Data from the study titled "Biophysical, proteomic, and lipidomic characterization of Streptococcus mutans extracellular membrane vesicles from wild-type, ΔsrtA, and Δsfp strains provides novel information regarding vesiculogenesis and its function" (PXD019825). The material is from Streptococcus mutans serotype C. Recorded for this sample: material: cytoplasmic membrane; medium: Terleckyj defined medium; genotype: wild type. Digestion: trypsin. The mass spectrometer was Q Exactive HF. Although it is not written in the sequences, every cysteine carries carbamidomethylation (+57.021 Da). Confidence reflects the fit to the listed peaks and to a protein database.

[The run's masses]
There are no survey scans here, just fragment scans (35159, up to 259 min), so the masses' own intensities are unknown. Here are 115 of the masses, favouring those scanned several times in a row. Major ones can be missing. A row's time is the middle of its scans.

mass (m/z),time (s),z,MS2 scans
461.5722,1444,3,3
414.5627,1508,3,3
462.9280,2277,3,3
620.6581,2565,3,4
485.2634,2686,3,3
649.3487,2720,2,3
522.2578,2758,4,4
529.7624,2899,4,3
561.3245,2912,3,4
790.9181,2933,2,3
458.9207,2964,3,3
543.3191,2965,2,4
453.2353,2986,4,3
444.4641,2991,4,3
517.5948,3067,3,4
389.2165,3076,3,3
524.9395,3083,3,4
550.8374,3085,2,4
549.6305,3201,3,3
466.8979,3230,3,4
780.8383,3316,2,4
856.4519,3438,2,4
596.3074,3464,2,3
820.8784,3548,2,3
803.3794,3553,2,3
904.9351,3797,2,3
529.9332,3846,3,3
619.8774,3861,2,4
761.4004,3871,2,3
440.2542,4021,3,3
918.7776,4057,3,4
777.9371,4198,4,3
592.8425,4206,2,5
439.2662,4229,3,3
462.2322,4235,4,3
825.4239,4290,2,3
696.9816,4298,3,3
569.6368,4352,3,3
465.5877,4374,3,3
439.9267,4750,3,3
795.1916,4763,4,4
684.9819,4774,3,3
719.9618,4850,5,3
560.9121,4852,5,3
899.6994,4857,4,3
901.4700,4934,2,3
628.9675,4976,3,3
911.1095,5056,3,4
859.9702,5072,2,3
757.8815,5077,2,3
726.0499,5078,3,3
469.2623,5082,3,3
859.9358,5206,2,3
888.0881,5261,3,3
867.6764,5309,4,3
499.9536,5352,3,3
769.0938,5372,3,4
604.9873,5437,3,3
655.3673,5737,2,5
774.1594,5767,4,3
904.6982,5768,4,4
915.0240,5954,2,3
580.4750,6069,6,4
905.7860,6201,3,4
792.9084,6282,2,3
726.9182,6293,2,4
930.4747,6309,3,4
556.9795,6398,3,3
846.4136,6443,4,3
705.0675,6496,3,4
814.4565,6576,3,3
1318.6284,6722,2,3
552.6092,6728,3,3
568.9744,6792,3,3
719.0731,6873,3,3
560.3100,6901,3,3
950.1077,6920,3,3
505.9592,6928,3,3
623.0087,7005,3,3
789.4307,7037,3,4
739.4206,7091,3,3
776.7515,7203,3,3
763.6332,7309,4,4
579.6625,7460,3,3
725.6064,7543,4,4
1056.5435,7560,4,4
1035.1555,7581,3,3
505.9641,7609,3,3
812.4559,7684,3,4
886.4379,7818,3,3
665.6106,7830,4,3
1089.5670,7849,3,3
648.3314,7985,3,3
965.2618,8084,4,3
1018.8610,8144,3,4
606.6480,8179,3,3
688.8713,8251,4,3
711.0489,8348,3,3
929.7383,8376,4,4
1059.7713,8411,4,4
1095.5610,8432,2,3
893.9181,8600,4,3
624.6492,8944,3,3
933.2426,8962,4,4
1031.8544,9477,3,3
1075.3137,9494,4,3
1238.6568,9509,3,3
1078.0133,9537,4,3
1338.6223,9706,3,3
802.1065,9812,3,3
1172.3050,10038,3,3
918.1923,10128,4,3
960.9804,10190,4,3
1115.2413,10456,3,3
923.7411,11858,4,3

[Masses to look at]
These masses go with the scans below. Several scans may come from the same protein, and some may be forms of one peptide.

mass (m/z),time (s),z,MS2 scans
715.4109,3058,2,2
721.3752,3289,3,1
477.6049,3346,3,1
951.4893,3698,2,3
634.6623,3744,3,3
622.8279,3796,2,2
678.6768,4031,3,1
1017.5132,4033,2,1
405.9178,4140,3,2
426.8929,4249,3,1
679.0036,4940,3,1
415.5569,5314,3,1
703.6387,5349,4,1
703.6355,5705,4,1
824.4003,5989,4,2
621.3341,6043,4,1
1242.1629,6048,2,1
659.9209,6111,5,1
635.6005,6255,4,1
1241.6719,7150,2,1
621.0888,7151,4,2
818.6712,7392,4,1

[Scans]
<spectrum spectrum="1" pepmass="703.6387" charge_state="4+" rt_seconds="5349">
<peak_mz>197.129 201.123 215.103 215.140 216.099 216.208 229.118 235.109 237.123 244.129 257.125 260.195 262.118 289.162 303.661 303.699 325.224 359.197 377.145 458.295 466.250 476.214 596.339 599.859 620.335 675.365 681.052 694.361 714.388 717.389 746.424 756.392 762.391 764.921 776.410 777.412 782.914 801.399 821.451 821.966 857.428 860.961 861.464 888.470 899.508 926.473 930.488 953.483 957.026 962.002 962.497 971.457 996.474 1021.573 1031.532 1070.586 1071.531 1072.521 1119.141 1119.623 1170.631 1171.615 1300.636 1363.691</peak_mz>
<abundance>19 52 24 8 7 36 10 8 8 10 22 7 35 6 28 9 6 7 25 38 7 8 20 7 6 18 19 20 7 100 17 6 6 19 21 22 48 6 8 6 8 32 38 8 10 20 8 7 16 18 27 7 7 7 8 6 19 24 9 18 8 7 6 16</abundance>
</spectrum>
Top hit: VDFNVPVKDGVITNDN[Deamidated]RITAALPTIK (likely, 80%); else VDFNVPVKDGVITN[Deamidated]DNRITAALPTIK (unlikely, 10%)
These differ only in where the modification sits.
Source protein: Phosphoglycerate kinase (pgk, Q8DVV2)
Interpreted peaks (top candidate): 260.20 = y2; 458.30 = y4; 599.86 = y11^2; 714.39 = y13^2; 764.92 = y14^2; 821.45 = y15^2; 957.03 = y18^2; 681.05 = y19^3; 1070.59 = y20^2; 1119.14 = y21^2; 746.42 = y21^3; 215.10 = b2; 476.21 = b4; 899.51 = b8; 1071.53 = b10; 1170.63 = b11; 756.39 = y14-17^2; 244.13 = int TAA; 325.22 = int PVK; 377.15 = int DFN; 596.34 = int PVKDGV

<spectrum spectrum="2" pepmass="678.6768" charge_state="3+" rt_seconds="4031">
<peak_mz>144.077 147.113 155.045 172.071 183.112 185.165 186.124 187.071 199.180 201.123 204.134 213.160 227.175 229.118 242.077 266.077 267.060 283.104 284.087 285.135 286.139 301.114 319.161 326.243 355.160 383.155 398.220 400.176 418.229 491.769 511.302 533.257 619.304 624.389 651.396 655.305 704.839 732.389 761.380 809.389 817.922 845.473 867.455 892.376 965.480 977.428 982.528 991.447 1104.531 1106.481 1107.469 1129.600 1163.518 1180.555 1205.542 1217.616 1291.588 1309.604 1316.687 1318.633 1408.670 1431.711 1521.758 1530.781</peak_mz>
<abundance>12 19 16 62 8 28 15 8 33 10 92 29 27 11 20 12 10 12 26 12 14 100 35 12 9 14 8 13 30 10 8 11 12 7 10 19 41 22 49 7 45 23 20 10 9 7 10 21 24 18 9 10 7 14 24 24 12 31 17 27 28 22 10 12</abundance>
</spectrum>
Top hit: NGEVLLVENTRFEDVDGK (confident, 99%)
Source protein: Phosphoglycerate kinase (pgk, Q8DVV2)
Interpreted peaks: 147.11 = y1; 204.13 = y2; 319.16 = y3; 418.23 = y4; 533.26 = y5; 1180.56 = y10; 1309.60 = y11; 655.31 = y11^2; 1408.67 = y12; 704.84 = y12^2; 1521.76 = y13; 761.38 = y13^2; 817.92 = y14^2; 867.46 = y15^2; 172.07 = b2; 301.11 = b3; 186.12 = y2-18; 1291.59 = y11-18; 155.05 = b2-17; 283.10 = b3-18; 284.09 = b3-17; 383.16 = b4-17; 144.08 = a2; 185.17 = int VL-28; 187.07 = int GE; 201.12 = int EV-28; 213.16 = int VL; 229.12 = int EV; 286.14 = int GEV; 326.24 = int VLL
Probably mixed in: LIFHLLGNDSVK (2+, m/z 678.39): 227.18 = b2; 511.30 = b4; 619.30 = y6; 624.39 = b5; 732.39 = y7; 845.47 = y8; 982.53 = y9; 1129.60 = y10

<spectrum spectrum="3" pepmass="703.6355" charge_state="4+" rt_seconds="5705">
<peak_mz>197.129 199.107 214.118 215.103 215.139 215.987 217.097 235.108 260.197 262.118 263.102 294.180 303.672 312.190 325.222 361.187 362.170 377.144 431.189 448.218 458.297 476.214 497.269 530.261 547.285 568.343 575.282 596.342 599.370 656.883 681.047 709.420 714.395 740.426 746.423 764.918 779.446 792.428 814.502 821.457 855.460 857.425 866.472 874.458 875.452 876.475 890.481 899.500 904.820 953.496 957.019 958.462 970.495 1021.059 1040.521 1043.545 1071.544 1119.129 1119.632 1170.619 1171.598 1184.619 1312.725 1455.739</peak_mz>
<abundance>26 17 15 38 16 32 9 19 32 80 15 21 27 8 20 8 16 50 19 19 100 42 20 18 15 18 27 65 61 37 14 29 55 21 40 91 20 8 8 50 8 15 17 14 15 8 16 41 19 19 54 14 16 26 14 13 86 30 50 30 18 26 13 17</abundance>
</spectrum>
Top hit: VDFNVPVKDGVITN[Deamidated]DNRITAALPTIK (confident, 98%)
Source protein: Phosphoglycerate kinase (pgk, Q8DVV2)
Interpreted peaks: 260.20 = y2; 458.30 = y4; 814.50 = y8; 599.37 = y11^2; 656.88 = y12^2; 714.40 = y13^2; 764.92 = y14^2; 821.46 = y15^2; 957.02 = y18^2; 1021.06 = y19^2; 681.05 = y19^3; 1119.13 = y21^2; 746.42 = y21^3; 779.45 = y22^3; 904.82 = y25^3; 215.10 = b2; 362.17 = b3; 476.21 = b4; 575.28 = b5; 899.50 = b8; 1071.54 = b10; 1170.62 = b11; 448.22 = a4; 547.29 = a5; 1043.55 = a10; 197.13 = int VP; 199.11 = int PT; 214.12 = int NV; 215.14 = int IT; 235.11 = int DF-28; 262.12 = int FN; 263.10 = int DF; 294.18 = int LPT-18; 312.19 = int LPT; 325.22 = int PVK; 361.19 = int FNV; 377.14 = int DFN; 497.27 = int PVKDG; 596.34 = int PVKDGV; 1119.63 = y21^2 iso1

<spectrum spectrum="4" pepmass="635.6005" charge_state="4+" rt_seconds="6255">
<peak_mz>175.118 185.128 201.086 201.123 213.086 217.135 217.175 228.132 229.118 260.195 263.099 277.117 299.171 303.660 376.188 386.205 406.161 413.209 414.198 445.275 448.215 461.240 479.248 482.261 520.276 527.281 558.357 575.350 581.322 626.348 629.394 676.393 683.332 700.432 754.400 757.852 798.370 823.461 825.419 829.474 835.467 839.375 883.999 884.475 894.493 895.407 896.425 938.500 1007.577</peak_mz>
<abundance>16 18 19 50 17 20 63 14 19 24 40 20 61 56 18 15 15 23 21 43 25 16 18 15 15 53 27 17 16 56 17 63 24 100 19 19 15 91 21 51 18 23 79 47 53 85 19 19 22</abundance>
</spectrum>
Top hit: LGQEVVFPGVTRGEQLEAAINALK (probable, 90%)
Source protein: a variant or close relative of Phosphoglycerate kinase (pgk, Q8DVV2)
Interpreted peaks: 260.20 = y2; 445.28 = y4; 558.36 = y5; 629.39 = y6; 700.43 = y7; 829.47 = y8; 835.47 = y16^2; 884.00 = y17^2; 299.17 = b3; 527.28 = b5; 626.35 = b6; 414.20 = int GQEV

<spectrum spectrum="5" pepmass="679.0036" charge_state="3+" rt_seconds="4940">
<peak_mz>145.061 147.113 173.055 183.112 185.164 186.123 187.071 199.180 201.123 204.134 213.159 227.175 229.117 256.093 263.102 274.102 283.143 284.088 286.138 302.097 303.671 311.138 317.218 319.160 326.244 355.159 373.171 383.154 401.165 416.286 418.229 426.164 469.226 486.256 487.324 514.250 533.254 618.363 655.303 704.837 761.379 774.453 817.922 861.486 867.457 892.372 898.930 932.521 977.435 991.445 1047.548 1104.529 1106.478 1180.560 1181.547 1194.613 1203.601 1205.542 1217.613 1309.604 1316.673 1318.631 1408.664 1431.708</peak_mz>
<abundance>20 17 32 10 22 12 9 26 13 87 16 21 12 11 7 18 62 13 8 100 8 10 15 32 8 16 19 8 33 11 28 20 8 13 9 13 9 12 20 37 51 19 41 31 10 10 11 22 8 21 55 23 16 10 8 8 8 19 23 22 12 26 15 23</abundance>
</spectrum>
Compared with scan 2, the neutral mass is about 0.98 Da heavier. Recurring here: scan 2's y10, y11, y11^2, y12, y12^2, y13^2, y14^2 and y15^2. Shifted by that mass: scan 2's b2 to 173.06, b3 to 302.10.
Top hit: N[Deamidated]GEVLLVENTRFEDVDGK (confident, 98%)
Source protein: Phosphoglycerate kinase (pgk, Q8DVV2)
Interpreted peaks: 147.11 = y1; 204.13 = y2; 319.16 = y3; 418.23 = y4; 533.25 = y5; 1180.56 = y10; 1309.60 = y11; 655.30 = y11^2; 1408.66 = y12; 704.84 = y12^2; 761.38 = y13^2; 817.92 = y14^2; 867.46 = y15^2; 173.06 = b2; 302.10 = b3; 401.17 = b4; 514.25 = b5; 186.12 = y2-18; 284.09 = b3-18; 383.15 = b4-18; 145.06 = a2; 274.10 = a3; 373.17 = a4; 486.26 = a5; 185.16 = int VL-28; 187.07 = int GE; 199.18 = int LL-28; 201.12 = int EV-28; 213.16 = int VL; 227.18 = int LL; 229.12 = int EV; 286.14 = int GEV; 326.24 = int VLL

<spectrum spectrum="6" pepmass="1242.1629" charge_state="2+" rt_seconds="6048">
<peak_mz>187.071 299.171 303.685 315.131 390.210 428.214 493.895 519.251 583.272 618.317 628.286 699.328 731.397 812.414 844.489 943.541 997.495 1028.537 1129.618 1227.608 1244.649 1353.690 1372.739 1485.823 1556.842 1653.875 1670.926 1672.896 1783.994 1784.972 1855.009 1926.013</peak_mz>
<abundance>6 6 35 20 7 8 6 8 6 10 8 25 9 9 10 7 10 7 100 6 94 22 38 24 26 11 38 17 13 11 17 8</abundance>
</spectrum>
Top hit: GEQLEAAINALKN[Deamidated]GEVLLVENTR selected as M+1 (probable, 90%)
Source protein: Phosphoglycerate kinase (pgk, Q8DVV2)
Interpreted peaks: 390.21 = y3; 519.25 = y4; 618.32 = y5; 731.40 = y6; 844.49 = y7; 943.54 = y8; 1129.62 = y10; 1244.65 = y11; 1372.74 = y12; 1485.82 = y13; 1556.84 = y14; 1670.93 = y15; 1783.99 = y16; 1855.01 = y17; 187.07 = b2; 315.13 = b3; 428.21 = b4; 628.29 = b6; 699.33 = b7; 812.41 = b8; 997.50 = b10; 1353.69 = b13; 1227.61 = y11-17; 1653.88 = y15-17; 299.17 = int AIN

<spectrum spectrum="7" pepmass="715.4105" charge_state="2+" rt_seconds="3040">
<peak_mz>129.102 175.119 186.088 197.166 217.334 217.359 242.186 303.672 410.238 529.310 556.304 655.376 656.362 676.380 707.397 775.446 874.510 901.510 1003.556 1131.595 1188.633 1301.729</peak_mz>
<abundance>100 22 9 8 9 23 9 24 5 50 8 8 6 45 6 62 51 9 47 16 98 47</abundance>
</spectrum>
Top hit: KLGQEVVFPGVTR (confident, 99%)
Source protein: a variant or close relative of Phosphoglycerate kinase (pgk, Q8DVV2)
Interpreted peaks: 175.12 = y1; 529.31 = y5; 676.38 = y6; 775.45 = y7; 874.51 = y8; 1003.56 = y9; 1188.63 = y11; 1301.73 = y12; 242.19 = b2; 556.30 = b5; 655.38 = b6; 901.51 = b8; 410.24 = b4-17; 186.09 = int GQ

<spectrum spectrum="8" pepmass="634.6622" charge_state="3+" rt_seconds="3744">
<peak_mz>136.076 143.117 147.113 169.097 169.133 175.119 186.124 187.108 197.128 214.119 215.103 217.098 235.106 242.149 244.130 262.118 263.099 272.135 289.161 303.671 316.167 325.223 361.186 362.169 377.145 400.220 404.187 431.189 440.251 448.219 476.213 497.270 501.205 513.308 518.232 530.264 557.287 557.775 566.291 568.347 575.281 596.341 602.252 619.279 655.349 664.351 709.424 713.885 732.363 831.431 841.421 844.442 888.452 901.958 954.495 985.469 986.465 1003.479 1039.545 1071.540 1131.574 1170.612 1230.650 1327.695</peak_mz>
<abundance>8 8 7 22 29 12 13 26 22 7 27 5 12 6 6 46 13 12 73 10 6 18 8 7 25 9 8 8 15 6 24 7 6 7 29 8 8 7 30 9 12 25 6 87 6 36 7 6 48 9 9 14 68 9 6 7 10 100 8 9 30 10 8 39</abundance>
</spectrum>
Against scan 3, the neutral mass is about 909.55 Da lighter. The peaks in common include that scan's b2, b3, b4, b5, b10 and b11. Shifted by that mass, divided by the ion's charge: that scan's y19^2 to 566.29 (y10^2 here), y21^2 to 664.35 (y12^2 here).
Top hit: VDFNVPVKDGVITNDNR (confident, 99%)
Source protein: Phosphoglycerate kinase (pgk, Q8DVV2)
Interpreted peaks: 175.12 = y1; 289.16 = y2; 404.19 = y3; 518.23 = y4; 619.28 = y5; 732.36 = y6; 831.43 = y7; 888.45 = y8; 1003.48 = y9; 1131.57 = y10; 566.29 = y10^2; 1230.65 = y11; 1327.70 = y12; 664.35 = y12^2; 713.89 = y13^2; 844.44 = y15^2; 901.96 = y16^2; 215.10 = b2; 362.17 = b3; 476.21 = b4; 575.28 = b5; 1071.54 = b10; 1170.61 = b11; 272.14 = y2-17; 501.21 = y4-17; 602.25 = y5-17; 985.47 = y9-18; 557.29 = y10-18^2; 557.78 = y10-17^2; 655.35 = y12-18^2; 187.11 = a2; 448.22 = a4; 169.13 = int VP-28; 186.12 = int NV-28; 197.13 = int VP; 214.12 = int NV; 244.13 = int KD; 262.12 = int FN; 325.22 = int PVK; 361.19 = int FNV; 377.15 = int DFN; 400.22 = int VKDG; 440.25 = int PVKD; 497.27 = int PVKDG; 596.34 = int PVKDGV

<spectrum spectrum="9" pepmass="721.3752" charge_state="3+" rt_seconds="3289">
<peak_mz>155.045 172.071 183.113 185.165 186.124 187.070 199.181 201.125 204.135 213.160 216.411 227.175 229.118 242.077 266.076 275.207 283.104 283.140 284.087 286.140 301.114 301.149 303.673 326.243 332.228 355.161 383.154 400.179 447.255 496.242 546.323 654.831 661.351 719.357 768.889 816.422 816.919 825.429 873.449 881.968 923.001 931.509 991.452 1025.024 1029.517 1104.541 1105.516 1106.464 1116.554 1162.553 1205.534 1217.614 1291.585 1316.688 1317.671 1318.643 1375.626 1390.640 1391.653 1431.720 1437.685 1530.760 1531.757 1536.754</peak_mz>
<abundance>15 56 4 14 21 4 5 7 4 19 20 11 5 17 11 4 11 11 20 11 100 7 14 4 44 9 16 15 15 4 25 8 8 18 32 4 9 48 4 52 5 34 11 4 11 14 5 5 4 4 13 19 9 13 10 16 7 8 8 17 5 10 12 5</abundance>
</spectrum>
Relative to scan 2, the neutral mass is about 128.10 Da heavier. Recurring here: that scan's b2 and b3. Shifted by that mass: that scan's y1 to 275.21 (y2 here), y2 to 332.23 (y3 here), y3 to 447.26 (y4 here), y4 to 546.32 (y5 here), y5 to 661.35 (y6 here).
Top hit: NGEVLLVENTRFEDVDGKK (confident, 99%)
Source protein: Phosphoglycerate kinase (pgk, Q8DVV2)
Interpreted peaks: 275.21 = y2; 332.23 = y3; 447.26 = y4; 546.32 = y5; 661.35 = y6; 654.83 = y11^2; 1437.69 = y12; 719.36 = y12^2; 1536.75 = y13; 768.89 = y13^2; 825.43 = y14^2; 881.97 = y15^2; 931.51 = y16^2; 172.07 = b2; 301.11 = b3; 400.18 = b4; 816.42 = y14-18^2; 816.92 = y14-17^2; 873.45 = y15-17^2; 155.05 = b2-17; 283.10 = b3-18; 284.09 = b3-17; 383.15 = b4-17; 496.24 = b5-17; 185.17 = int VL-28; 186.12 = int GK; 187.07 = int GE; 199.18 = int LL-28; 213.16 = int VL; 227.18 = int LL; 229.12 = int EV; 286.14 = int GEV; 301.15 = int DGK; 326.24 = int VLL

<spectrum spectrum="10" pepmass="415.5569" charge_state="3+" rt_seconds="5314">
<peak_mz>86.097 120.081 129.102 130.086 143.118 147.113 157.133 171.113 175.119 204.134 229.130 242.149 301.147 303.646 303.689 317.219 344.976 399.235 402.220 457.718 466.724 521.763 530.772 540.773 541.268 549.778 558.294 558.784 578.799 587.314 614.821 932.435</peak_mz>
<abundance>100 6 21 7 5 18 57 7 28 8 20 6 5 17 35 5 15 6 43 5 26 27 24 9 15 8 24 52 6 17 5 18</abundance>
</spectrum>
Top hit: KESKNDPELGK (probable, 90%)
Source protein: Phosphoglycerate kinase (pgk, Q8DVV2)
Interpreted peaks: 147.11 = y1; 204.13 = y2; 317.22 = y3; 558.78 = y10^2; 587.31 = b5; 549.78 = b10^2; 129.10 = y1-18; 130.09 = y1-17; 540.77 = b10-18^2; 86.10 = immonium L/I

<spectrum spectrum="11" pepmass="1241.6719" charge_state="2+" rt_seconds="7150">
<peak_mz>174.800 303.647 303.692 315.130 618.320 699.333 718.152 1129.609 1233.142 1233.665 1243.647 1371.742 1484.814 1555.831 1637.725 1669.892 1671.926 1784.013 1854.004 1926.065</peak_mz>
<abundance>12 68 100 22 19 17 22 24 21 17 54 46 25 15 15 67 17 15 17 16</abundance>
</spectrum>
Top hit: GEQLEAAINALKNGEVLLVENTR selected as M+1 (probable, 90%)
Source protein: Phosphoglycerate kinase (pgk, Q8DVV2)
Interpreted peaks: 618.32 = y5; 1129.61 = y10; 1243.65 = y11; 1371.74 = y12; 1484.81 = y13; 1555.83 = y14; 1669.89 = y15; 1854.00 = y17; 315.13 = b3; 699.33 = b7

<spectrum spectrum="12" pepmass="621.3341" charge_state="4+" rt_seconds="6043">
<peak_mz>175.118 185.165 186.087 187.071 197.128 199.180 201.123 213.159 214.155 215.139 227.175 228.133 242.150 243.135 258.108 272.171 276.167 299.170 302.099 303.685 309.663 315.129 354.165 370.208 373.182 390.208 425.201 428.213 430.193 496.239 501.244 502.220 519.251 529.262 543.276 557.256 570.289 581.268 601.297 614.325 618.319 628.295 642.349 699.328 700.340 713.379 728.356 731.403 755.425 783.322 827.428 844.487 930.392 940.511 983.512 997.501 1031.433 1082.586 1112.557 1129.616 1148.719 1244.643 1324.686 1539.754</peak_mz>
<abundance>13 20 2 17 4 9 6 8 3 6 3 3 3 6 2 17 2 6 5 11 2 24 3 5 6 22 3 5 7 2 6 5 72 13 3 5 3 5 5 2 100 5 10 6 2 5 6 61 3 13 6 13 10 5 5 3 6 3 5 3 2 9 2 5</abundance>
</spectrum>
Top hit: GEQLEAAINALKN[Deamidated]GEVLLVENTR (probable, 95%)
Source protein: Phosphoglycerate kinase (pgk, Q8DVV2)
Interpreted peaks: 175.12 = y1; 276.17 = y2; 390.21 = y3; 519.25 = y4; 618.32 = y5; 309.66 = y5^2; 731.40 = y6; 844.49 = y7; 1129.62 = y10; 1244.64 = y11; 187.07 = b2; 315.13 = b3; 428.21 = b4; 557.26 = b5; 628.30 = b6; 699.33 = b7; 997.50 = b10; 1539.75 = b15; 373.18 = y3-17; 501.24 = y4-18; 502.22 = y4-17; 601.30 = y5-17; 529.26 = a5; 185.17 = int VL-28; 186.09 = int NA; 199.18 = int LL-28; 213.16 = int VL; 214.16 = int QL-28; 215.14 = int LE-28; 227.18 = int LL; 228.13 = int IN; 242.15 = int QL; 243.14 = int LE; 258.11 = int EQ; 299.17 = int AIN; 302.10 = int N[Deamidated]GE; 370.21 = int AAIN; 430.19 = int KN[Deamidated]GE

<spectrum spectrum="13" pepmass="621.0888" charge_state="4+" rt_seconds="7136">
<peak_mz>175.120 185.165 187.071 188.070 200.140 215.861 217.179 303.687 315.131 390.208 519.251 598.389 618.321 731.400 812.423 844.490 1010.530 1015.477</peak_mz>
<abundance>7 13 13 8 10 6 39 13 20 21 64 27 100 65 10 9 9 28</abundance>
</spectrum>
Compared with scan 12, this peptide measures about 0.98 Da lighter. Shared peaks include that scan's b2, b3, y1, y3, y4, y5, y6 and y7.
Top hit: GEQLEAAINALKNGEVLLVENTR (probable, 90%)
Source protein: Phosphoglycerate kinase (pgk, Q8DVV2)
Interpreted peaks: 175.12 = y1; 390.21 = y3; 519.25 = y4; 618.32 = y5; 731.40 = y6; 844.49 = y7; 187.07 = b2; 315.13 = b3; 812.42 = b8

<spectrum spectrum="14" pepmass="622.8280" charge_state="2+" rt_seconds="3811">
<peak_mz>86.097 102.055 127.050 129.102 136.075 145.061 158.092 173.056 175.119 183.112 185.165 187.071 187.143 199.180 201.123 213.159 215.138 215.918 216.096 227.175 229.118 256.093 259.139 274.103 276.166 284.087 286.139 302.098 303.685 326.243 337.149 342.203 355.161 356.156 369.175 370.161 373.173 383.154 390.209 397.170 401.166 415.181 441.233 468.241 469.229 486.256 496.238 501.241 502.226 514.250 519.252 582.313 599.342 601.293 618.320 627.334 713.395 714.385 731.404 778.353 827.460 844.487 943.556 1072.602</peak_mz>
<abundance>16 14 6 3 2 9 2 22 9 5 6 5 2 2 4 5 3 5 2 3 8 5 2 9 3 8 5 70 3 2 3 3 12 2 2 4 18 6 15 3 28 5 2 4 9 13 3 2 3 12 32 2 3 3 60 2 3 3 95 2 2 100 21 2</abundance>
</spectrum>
Relative to scan 5, this peptide measures about 790.35 Da lighter. Recurring here: scan 5's b2, b3, b4 and b5. Shifted by that mass: that scan's y10 to 390.21 (y3 here), y11 to 519.25 (y4 here), y12 to 618.32 (y5 here).
Top hit: N[Deamidated]GEVLLVENTR (confident, 99%)
Source protein: Phosphoglycerate kinase (pgk, Q8DVV2)
Interpreted peaks: 175.12 = y1; 276.17 = y2; 390.21 = y3; 519.25 = y4; 618.32 = y5; 731.40 = y6; 844.49 = y7; 943.56 = y8; 1072.60 = y9; 173.06 = b2; 302.10 = b3; 401.17 = b4; 514.25 = b5; 627.33 = b6; 158.09 = y1-17; 259.14 = y2-17; 501.24 = y4-18; 502.23 = y4-17; 601.29 = y5-17; 713.40 = y6-18; 827.46 = y7-17; 284.09 = b3-18; 383.15 = b4-18; 496.24 = b5-18; 145.06 = a2; 274.10 = a3; 373.17 = a4; 486.26 = a5; 599.34 = a6; 185.17 = int VL-28; 187.07 = int GE; 199.18 = int LL-28; 201.12 = int EV-28; 213.16 = int VL; 216.10 = int NT; 227.18 = int LL; 229.12 = int EV; 286.14 = int GEV; 326.24 = int VLL; 342.20 = int EVL; 86.10 = immonium L/I; 102.06 = immonium E

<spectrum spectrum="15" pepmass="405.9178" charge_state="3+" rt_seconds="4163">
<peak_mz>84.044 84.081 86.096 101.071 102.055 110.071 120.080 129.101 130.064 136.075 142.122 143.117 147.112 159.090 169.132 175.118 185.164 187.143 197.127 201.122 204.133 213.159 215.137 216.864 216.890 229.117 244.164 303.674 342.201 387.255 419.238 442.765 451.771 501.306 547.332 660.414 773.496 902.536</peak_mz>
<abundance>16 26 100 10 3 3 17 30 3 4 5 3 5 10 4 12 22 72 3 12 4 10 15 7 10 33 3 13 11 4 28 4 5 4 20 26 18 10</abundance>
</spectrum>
Top hit: LTVKDVDLKGK (probable, 90%)
Source protein: Phosphoglycerate kinase (pgk, Q8DVV2)
Interpreted peaks: 147.11 = y1; 204.13 = y2; 902.54 = y8; 451.77 = y8^2; 501.31 = y9^2; 215.14 = b2; 442.77 = b8^2; 129.10 = y1-18; 197.13 = b2-18; 187.14 = a2; 84.08 = immonium K-17; 86.10 = immonium L/I

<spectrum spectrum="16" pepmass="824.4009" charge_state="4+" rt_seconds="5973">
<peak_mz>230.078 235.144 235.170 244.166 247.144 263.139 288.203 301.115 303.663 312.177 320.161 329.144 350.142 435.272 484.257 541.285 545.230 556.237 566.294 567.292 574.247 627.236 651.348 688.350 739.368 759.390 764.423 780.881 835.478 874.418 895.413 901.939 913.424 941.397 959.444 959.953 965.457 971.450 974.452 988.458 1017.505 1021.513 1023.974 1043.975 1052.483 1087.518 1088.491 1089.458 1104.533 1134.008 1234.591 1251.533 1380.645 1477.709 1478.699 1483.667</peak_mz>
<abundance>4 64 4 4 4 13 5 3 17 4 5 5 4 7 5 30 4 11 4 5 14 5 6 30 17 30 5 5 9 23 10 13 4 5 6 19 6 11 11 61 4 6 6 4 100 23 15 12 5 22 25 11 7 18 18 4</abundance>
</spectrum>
Top hit: ESKNDPELGKYWASLGDGIFVNDAFGTAHR (probable, 90%)
Source protein: Phosphoglycerate kinase (pgk, Q8DVV2)
Interpreted peaks: 312.18 = y2; 484.26 = y4; 541.29 = y5; 688.35 = y6; 759.39 = y7; 874.42 = y8; 988.46 = y9; 1087.52 = y10; 1234.59 = y11; 1017.51 = y19^2; 574.25 = b5; 913.42 = b8; 974.45 = b18^2; 1104.53 = b20^2; 971.45 = b27^3; 556.24 = b5-18; 895.41 = b8-18; 965.46 = b18-18^2; 1483.67 = b28-17^2; 230.08 = int ND; 247.14 = int FV; 301.12 = int NDA; 329.14 = int VND

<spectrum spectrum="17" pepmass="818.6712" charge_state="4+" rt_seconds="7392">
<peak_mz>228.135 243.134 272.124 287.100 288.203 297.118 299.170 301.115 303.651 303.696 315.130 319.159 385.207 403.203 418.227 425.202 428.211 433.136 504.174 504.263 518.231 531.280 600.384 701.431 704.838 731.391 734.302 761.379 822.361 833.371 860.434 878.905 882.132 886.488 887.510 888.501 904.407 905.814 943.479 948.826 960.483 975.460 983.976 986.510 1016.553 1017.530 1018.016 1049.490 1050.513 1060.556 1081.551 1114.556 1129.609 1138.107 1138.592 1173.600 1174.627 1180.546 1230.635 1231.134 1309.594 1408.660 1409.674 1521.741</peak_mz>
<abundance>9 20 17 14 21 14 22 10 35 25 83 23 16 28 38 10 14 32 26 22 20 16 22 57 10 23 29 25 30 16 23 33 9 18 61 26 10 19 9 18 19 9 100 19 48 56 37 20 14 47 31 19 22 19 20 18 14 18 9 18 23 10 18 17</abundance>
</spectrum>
Relative to scan 13, this peptide measures about 790.33 Da heavier. Recurring here: that scan's b3. Shifted by that mass: that scan's y3 to 1180.55 (y10 here), y4 to 1309.59 (y11 here), y5 to 1408.66 (y12 here), y6 to 1521.74 (y13 here).
Top hit: GEQLEAAINALKNGEVLLVENTRFEDVDGK (probable, 90%)
Source protein: Phosphoglycerate kinase (pgk, Q8DVV2)
Interpreted peaks: 319.16 = y3; 418.23 = y4; 1180.55 = y10; 1309.59 = y11; 1408.66 = y12; 704.84 = y12^2; 1521.74 = y13; 761.38 = y13^2; 960.48 = y17^2; 1081.55 = y19^2; 1138.11 = y20^2; 1173.60 = y21^2; 1230.64 = y22^2; 882.13 = y24^3; 905.81 = y25^3; 948.83 = y26^3; 986.51 = y27^3; 315.13 = b3; 428.21 = b4; 1049.49 = y9-17; 297.12 = b3-18; 272.12 = int EAA; 299.17 = int AIN; 301.12 = int NGE; 385.21 = int LEAA; 1231.13 = y22^2 iso1

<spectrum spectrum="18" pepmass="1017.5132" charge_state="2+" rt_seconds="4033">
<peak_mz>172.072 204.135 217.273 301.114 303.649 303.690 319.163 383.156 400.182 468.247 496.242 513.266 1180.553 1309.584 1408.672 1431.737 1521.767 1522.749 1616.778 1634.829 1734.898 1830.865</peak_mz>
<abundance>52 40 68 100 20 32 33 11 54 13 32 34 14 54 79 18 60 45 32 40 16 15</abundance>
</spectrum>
Same neutral mass as scan 2, at another charge and at about the same time. Shared peaks include scan 2's b2, b3, y2, y3, y10, y11, y12 and y13.
Top hit: NGEVLLVENTRFEDVDGK (confident, 99%)
Source protein: Phosphoglycerate kinase (pgk, Q8DVV2)
Interpreted peaks: 204.14 = y2; 319.16 = y3; 1180.55 = y10; 1309.58 = y11; 1408.67 = y12; 1521.77 = y13; 1634.83 = y14; 172.07 = b2; 301.11 = b3; 400.18 = b4; 513.27 = b5; 1616.78 = b14; 1830.87 = b16; 383.16 = b4-17; 496.24 = b5-17

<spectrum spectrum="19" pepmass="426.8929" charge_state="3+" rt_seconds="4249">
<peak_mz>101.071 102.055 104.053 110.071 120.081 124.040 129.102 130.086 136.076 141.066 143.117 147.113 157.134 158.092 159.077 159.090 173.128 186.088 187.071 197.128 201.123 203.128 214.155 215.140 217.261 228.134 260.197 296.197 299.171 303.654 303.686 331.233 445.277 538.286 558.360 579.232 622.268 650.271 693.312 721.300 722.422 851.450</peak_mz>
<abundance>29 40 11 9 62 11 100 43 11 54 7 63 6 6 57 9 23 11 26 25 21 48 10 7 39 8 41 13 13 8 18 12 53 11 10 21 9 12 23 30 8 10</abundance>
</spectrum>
Against scan 4, the neutral mass is about 1260.72 Da lighter. Shared peaks include scan 4's y2, y4 and y5.
Top hit: GEQLEAAINALK, carrying a sodium ion in place of a proton (+21.982 Da) at an undetermined site (probable, 90%)
Source protein: Phosphoglycerate kinase (pgk, Q8DVV2)
Interpreted peaks: 147.11 = y1; 260.20 = y2; 331.23 = y3; 445.28 = y4; 558.36 = y5; 851.45 = y8; 187.07 = b2; 579.23 = b5; 650.27 = b6; 721.30 = b7; 129.10 = y1-18; 130.09 = y1-17; 538.29 = y10-17^2; 159.08 = a2; 693.31 = a7; 299.17 = int AIN; 101.07 = immonium Q; 102.06 = immonium E

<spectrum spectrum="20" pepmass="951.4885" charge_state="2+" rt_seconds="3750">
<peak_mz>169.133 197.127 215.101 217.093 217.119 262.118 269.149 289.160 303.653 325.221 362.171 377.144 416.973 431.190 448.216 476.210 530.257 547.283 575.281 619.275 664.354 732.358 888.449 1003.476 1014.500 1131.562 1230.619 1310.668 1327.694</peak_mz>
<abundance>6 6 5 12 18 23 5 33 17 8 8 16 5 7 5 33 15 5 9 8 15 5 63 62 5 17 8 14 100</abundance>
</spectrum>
Same neutral mass as scan 8, at another charge and at about the same time. Recurring here: scan 8's y2, y5, y6, y8, y9, y10, y12 and y12^2.
Top hit: VDFNVPVKDGVITNDNR (confident, 99%)
Source protein: Phosphoglycerate kinase (pgk, Q8DVV2)
Interpreted peaks: 289.16 = y2; 619.28 = y5; 732.36 = y6; 888.45 = y8; 1003.48 = y9; 1131.56 = y10; 1230.62 = y11; 1327.69 = y12; 664.35 = y12^2; 215.10 = b2; 362.17 = b3; 476.21 = b4; 575.28 = b5; 1310.67 = y12-17; 448.22 = a4; 547.28 = a5; 169.13 = int VP-28; 197.13 = int VP; 262.12 = int FN; 325.22 = int PVK; 377.14 = int DFN

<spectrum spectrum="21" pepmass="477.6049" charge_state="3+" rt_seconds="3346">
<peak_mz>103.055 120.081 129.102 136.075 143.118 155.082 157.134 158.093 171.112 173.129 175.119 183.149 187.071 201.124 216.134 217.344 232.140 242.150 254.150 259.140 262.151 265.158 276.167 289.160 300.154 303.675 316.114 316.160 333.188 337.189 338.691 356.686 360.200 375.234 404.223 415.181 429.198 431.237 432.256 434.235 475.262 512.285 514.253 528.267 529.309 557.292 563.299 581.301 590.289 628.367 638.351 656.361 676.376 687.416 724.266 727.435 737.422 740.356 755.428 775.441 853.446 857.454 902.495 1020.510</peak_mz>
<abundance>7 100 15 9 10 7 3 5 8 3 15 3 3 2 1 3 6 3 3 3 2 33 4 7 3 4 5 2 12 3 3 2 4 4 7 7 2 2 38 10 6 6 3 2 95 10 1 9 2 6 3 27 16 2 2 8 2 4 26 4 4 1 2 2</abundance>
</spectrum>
Against scan 7, this peptide measures about 0.99 Da heavier. The peaks in common include scan 7's y1, y5, y6 and y7. Shifted by that mass: scan 7's b5 to 557.29, b6 to 656.36, b8 to 902.50.
Top hit: KLGQ[Deamidated]EVVFPGVTR (probable, 95%)
Source protein: a variant or close relative of Phosphoglycerate kinase (pgk, Q8DVV2)
Interpreted peaks: 175.12 = y1; 276.17 = y2; 375.23 = y3; 432.26 = y4; 529.31 = y5; 265.16 = y5^2; 676.38 = y6; 338.69 = y6^2; 775.44 = y7; 557.29 = b5; 656.36 = b6; 755.43 = b7; 902.50 = b8; 158.09 = y1-17; 259.14 = y2-17; 512.29 = y5-17; 638.35 = b6-18; 737.42 = b7-18; 628.37 = a6; 727.44 = a7; 143.12 = int LG-28; 155.08 = int PG; 171.11 = int LG; 173.13 = int VT-28; 187.07 = int GQ[Deamidated]; 201.12 = int VT; 254.15 = int PGV; 300.15 = int LGQ[Deamidated]; 316.11 = int GQ[Deamidated]E; 415.18 = int GQ[Deamidated]EV; 429.20 = int LGQ[Deamidated]E; 120.08 = immonium F

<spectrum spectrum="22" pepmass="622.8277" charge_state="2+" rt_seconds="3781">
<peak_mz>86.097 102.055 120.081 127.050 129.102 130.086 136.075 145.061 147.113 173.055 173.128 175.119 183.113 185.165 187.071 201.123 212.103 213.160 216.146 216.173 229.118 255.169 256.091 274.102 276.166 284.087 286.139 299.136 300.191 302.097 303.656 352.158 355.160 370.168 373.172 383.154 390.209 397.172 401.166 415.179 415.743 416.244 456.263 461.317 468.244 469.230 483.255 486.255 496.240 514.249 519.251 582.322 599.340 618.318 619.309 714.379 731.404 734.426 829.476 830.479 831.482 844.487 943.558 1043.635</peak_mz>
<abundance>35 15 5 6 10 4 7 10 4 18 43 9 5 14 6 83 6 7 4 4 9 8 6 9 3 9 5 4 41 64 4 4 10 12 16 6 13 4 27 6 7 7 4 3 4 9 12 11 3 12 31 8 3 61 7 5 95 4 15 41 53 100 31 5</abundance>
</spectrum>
The same precursor as scan 14. The peaks in common include scan 14's y1, y2, y3, y4, y5, y6, y7 and y8.
Top hit: N[Deamidated]GEVLLVENTR (confident, 99%)
Source protein: Phosphoglycerate kinase (pgk, Q8DVV2)
Interpreted peaks: 175.12 = y1; 276.17 = y2; 390.21 = y3; 519.25 = y4; 618.32 = y5; 731.40 = y6; 844.49 = y7; 943.56 = y8; 173.06 = b2; 302.10 = b3; 401.17 = b4; 514.25 = b5; 714.38 = y6-17; 284.09 = b3-18; 383.15 = b4-18; 496.24 = b5-18; 145.06 = a2; 274.10 = a3; 373.17 = a4; 486.26 = a5; 185.17 = int VL-28; 187.07 = int GE; 201.12 = int EV-28; 213.16 = int VL; 229.12 = int EV; 286.14 = int GEV; 86.10 = immonium L/I; 102.06 = immonium E

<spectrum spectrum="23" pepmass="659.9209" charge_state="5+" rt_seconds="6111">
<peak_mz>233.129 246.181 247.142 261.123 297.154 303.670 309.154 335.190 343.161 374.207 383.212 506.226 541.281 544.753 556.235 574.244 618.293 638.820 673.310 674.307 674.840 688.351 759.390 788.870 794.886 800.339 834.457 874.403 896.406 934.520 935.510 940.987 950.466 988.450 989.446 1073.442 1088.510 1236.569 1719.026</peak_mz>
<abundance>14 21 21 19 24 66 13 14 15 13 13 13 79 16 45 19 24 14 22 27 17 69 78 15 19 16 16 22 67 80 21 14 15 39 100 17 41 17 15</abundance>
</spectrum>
Compared with scan 16, this peptide measures about 0.99 Da heavier. Recurring here: scan 16's b5, y5, y6, y7 and y8. Shifted by that mass: that scan's y9 to 989.45, y10 to 1088.51.
Top hit: ESKNDPELGKYWASLGDGIFVN[Deamidated]DAFGTAHR (probable, 85%)
Source protein: Phosphoglycerate kinase (pgk, Q8DVV2)
Interpreted peaks: 383.21 = y3; 541.28 = y5; 688.35 = y6; 759.39 = y7; 874.40 = y8; 989.45 = y9; 1088.51 = y10; 544.75 = y10^2; 618.29 = y11^2; 674.84 = y12^2; 574.24 = b5; 800.34 = b7; 556.24 = b5-18; 896.41 = b8-17; 247.14 = int FV; 343.16 = int LGDG

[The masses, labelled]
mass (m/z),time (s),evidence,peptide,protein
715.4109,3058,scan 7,KLGQEVVFPGVTR,a variant or close relative of pgk
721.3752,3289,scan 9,NGEVLLVENTRFEDVDGKK,pgk
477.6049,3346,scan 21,KLGQ[Deamidated]EVVFPGVTR,a variant or close relative of pgk
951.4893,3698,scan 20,VDFNVPVKDGVITNDNR,pgk
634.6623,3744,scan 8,VDFNVPVKDGVITNDNR,pgk
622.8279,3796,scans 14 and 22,N[Deamidated]GEVLLVENTR,pgk
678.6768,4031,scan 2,NGEVLLVENTRFEDVDGK,pgk
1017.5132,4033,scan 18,NGEVLLVENTRFEDVDGK,pgk
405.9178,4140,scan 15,LTVKDVDLKGK,pgk
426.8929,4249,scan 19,GEQLEAAINALK with a sodium ion in place of a proton (+21.982 Da) (unlocalised),pgk
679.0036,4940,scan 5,N[Deamidated]GEVLLVENTRFEDVDGK,pgk
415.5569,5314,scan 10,KESKNDPELGK,pgk
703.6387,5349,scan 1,VDFNVPVKDGVITNDN[Deamidated]RITAALPTIK (site uncertain),pgk
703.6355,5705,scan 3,VDFNVPVKDGVITN[Deamidated]DNRITAALPTIK,pgk
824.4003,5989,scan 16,ESKNDPELGKYWASLGDGIFVNDAFGTAHR,pgk
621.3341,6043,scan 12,GEQLEAAINALKN[Deamidated]GEVLLVENTR,pgk
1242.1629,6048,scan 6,GEQLEAAINALKN[Deamidated]GEVLLVENTR selected as M+1,pgk
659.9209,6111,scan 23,ESKNDPELGKYWASLGDGIFVN[Deamidated]DAFGTAHR,pgk
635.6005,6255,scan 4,LGQEVVFPGVTRGEQLEAAINALK,a variant or close relative of pgk
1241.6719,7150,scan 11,GEQLEAAINALKNGEVLLVENTR selected as M+1,pgk
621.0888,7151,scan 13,GEQLEAAINALKNGEVLLVENTR,pgk
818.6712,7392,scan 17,GEQLEAAINALKNGEVLLVENTRFEDVDGK,pgk

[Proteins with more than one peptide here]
- Scans 1, 2, 3, 4, 5, 6, 7, 8, 9, 10, 11, 12, 13, 14, 15, 16, 17, 18, 19, 20, 21, 22 and 23: 13 peptides of Phosphoglycerate kinase (pgk, Q8DVV2) or of its close relatives.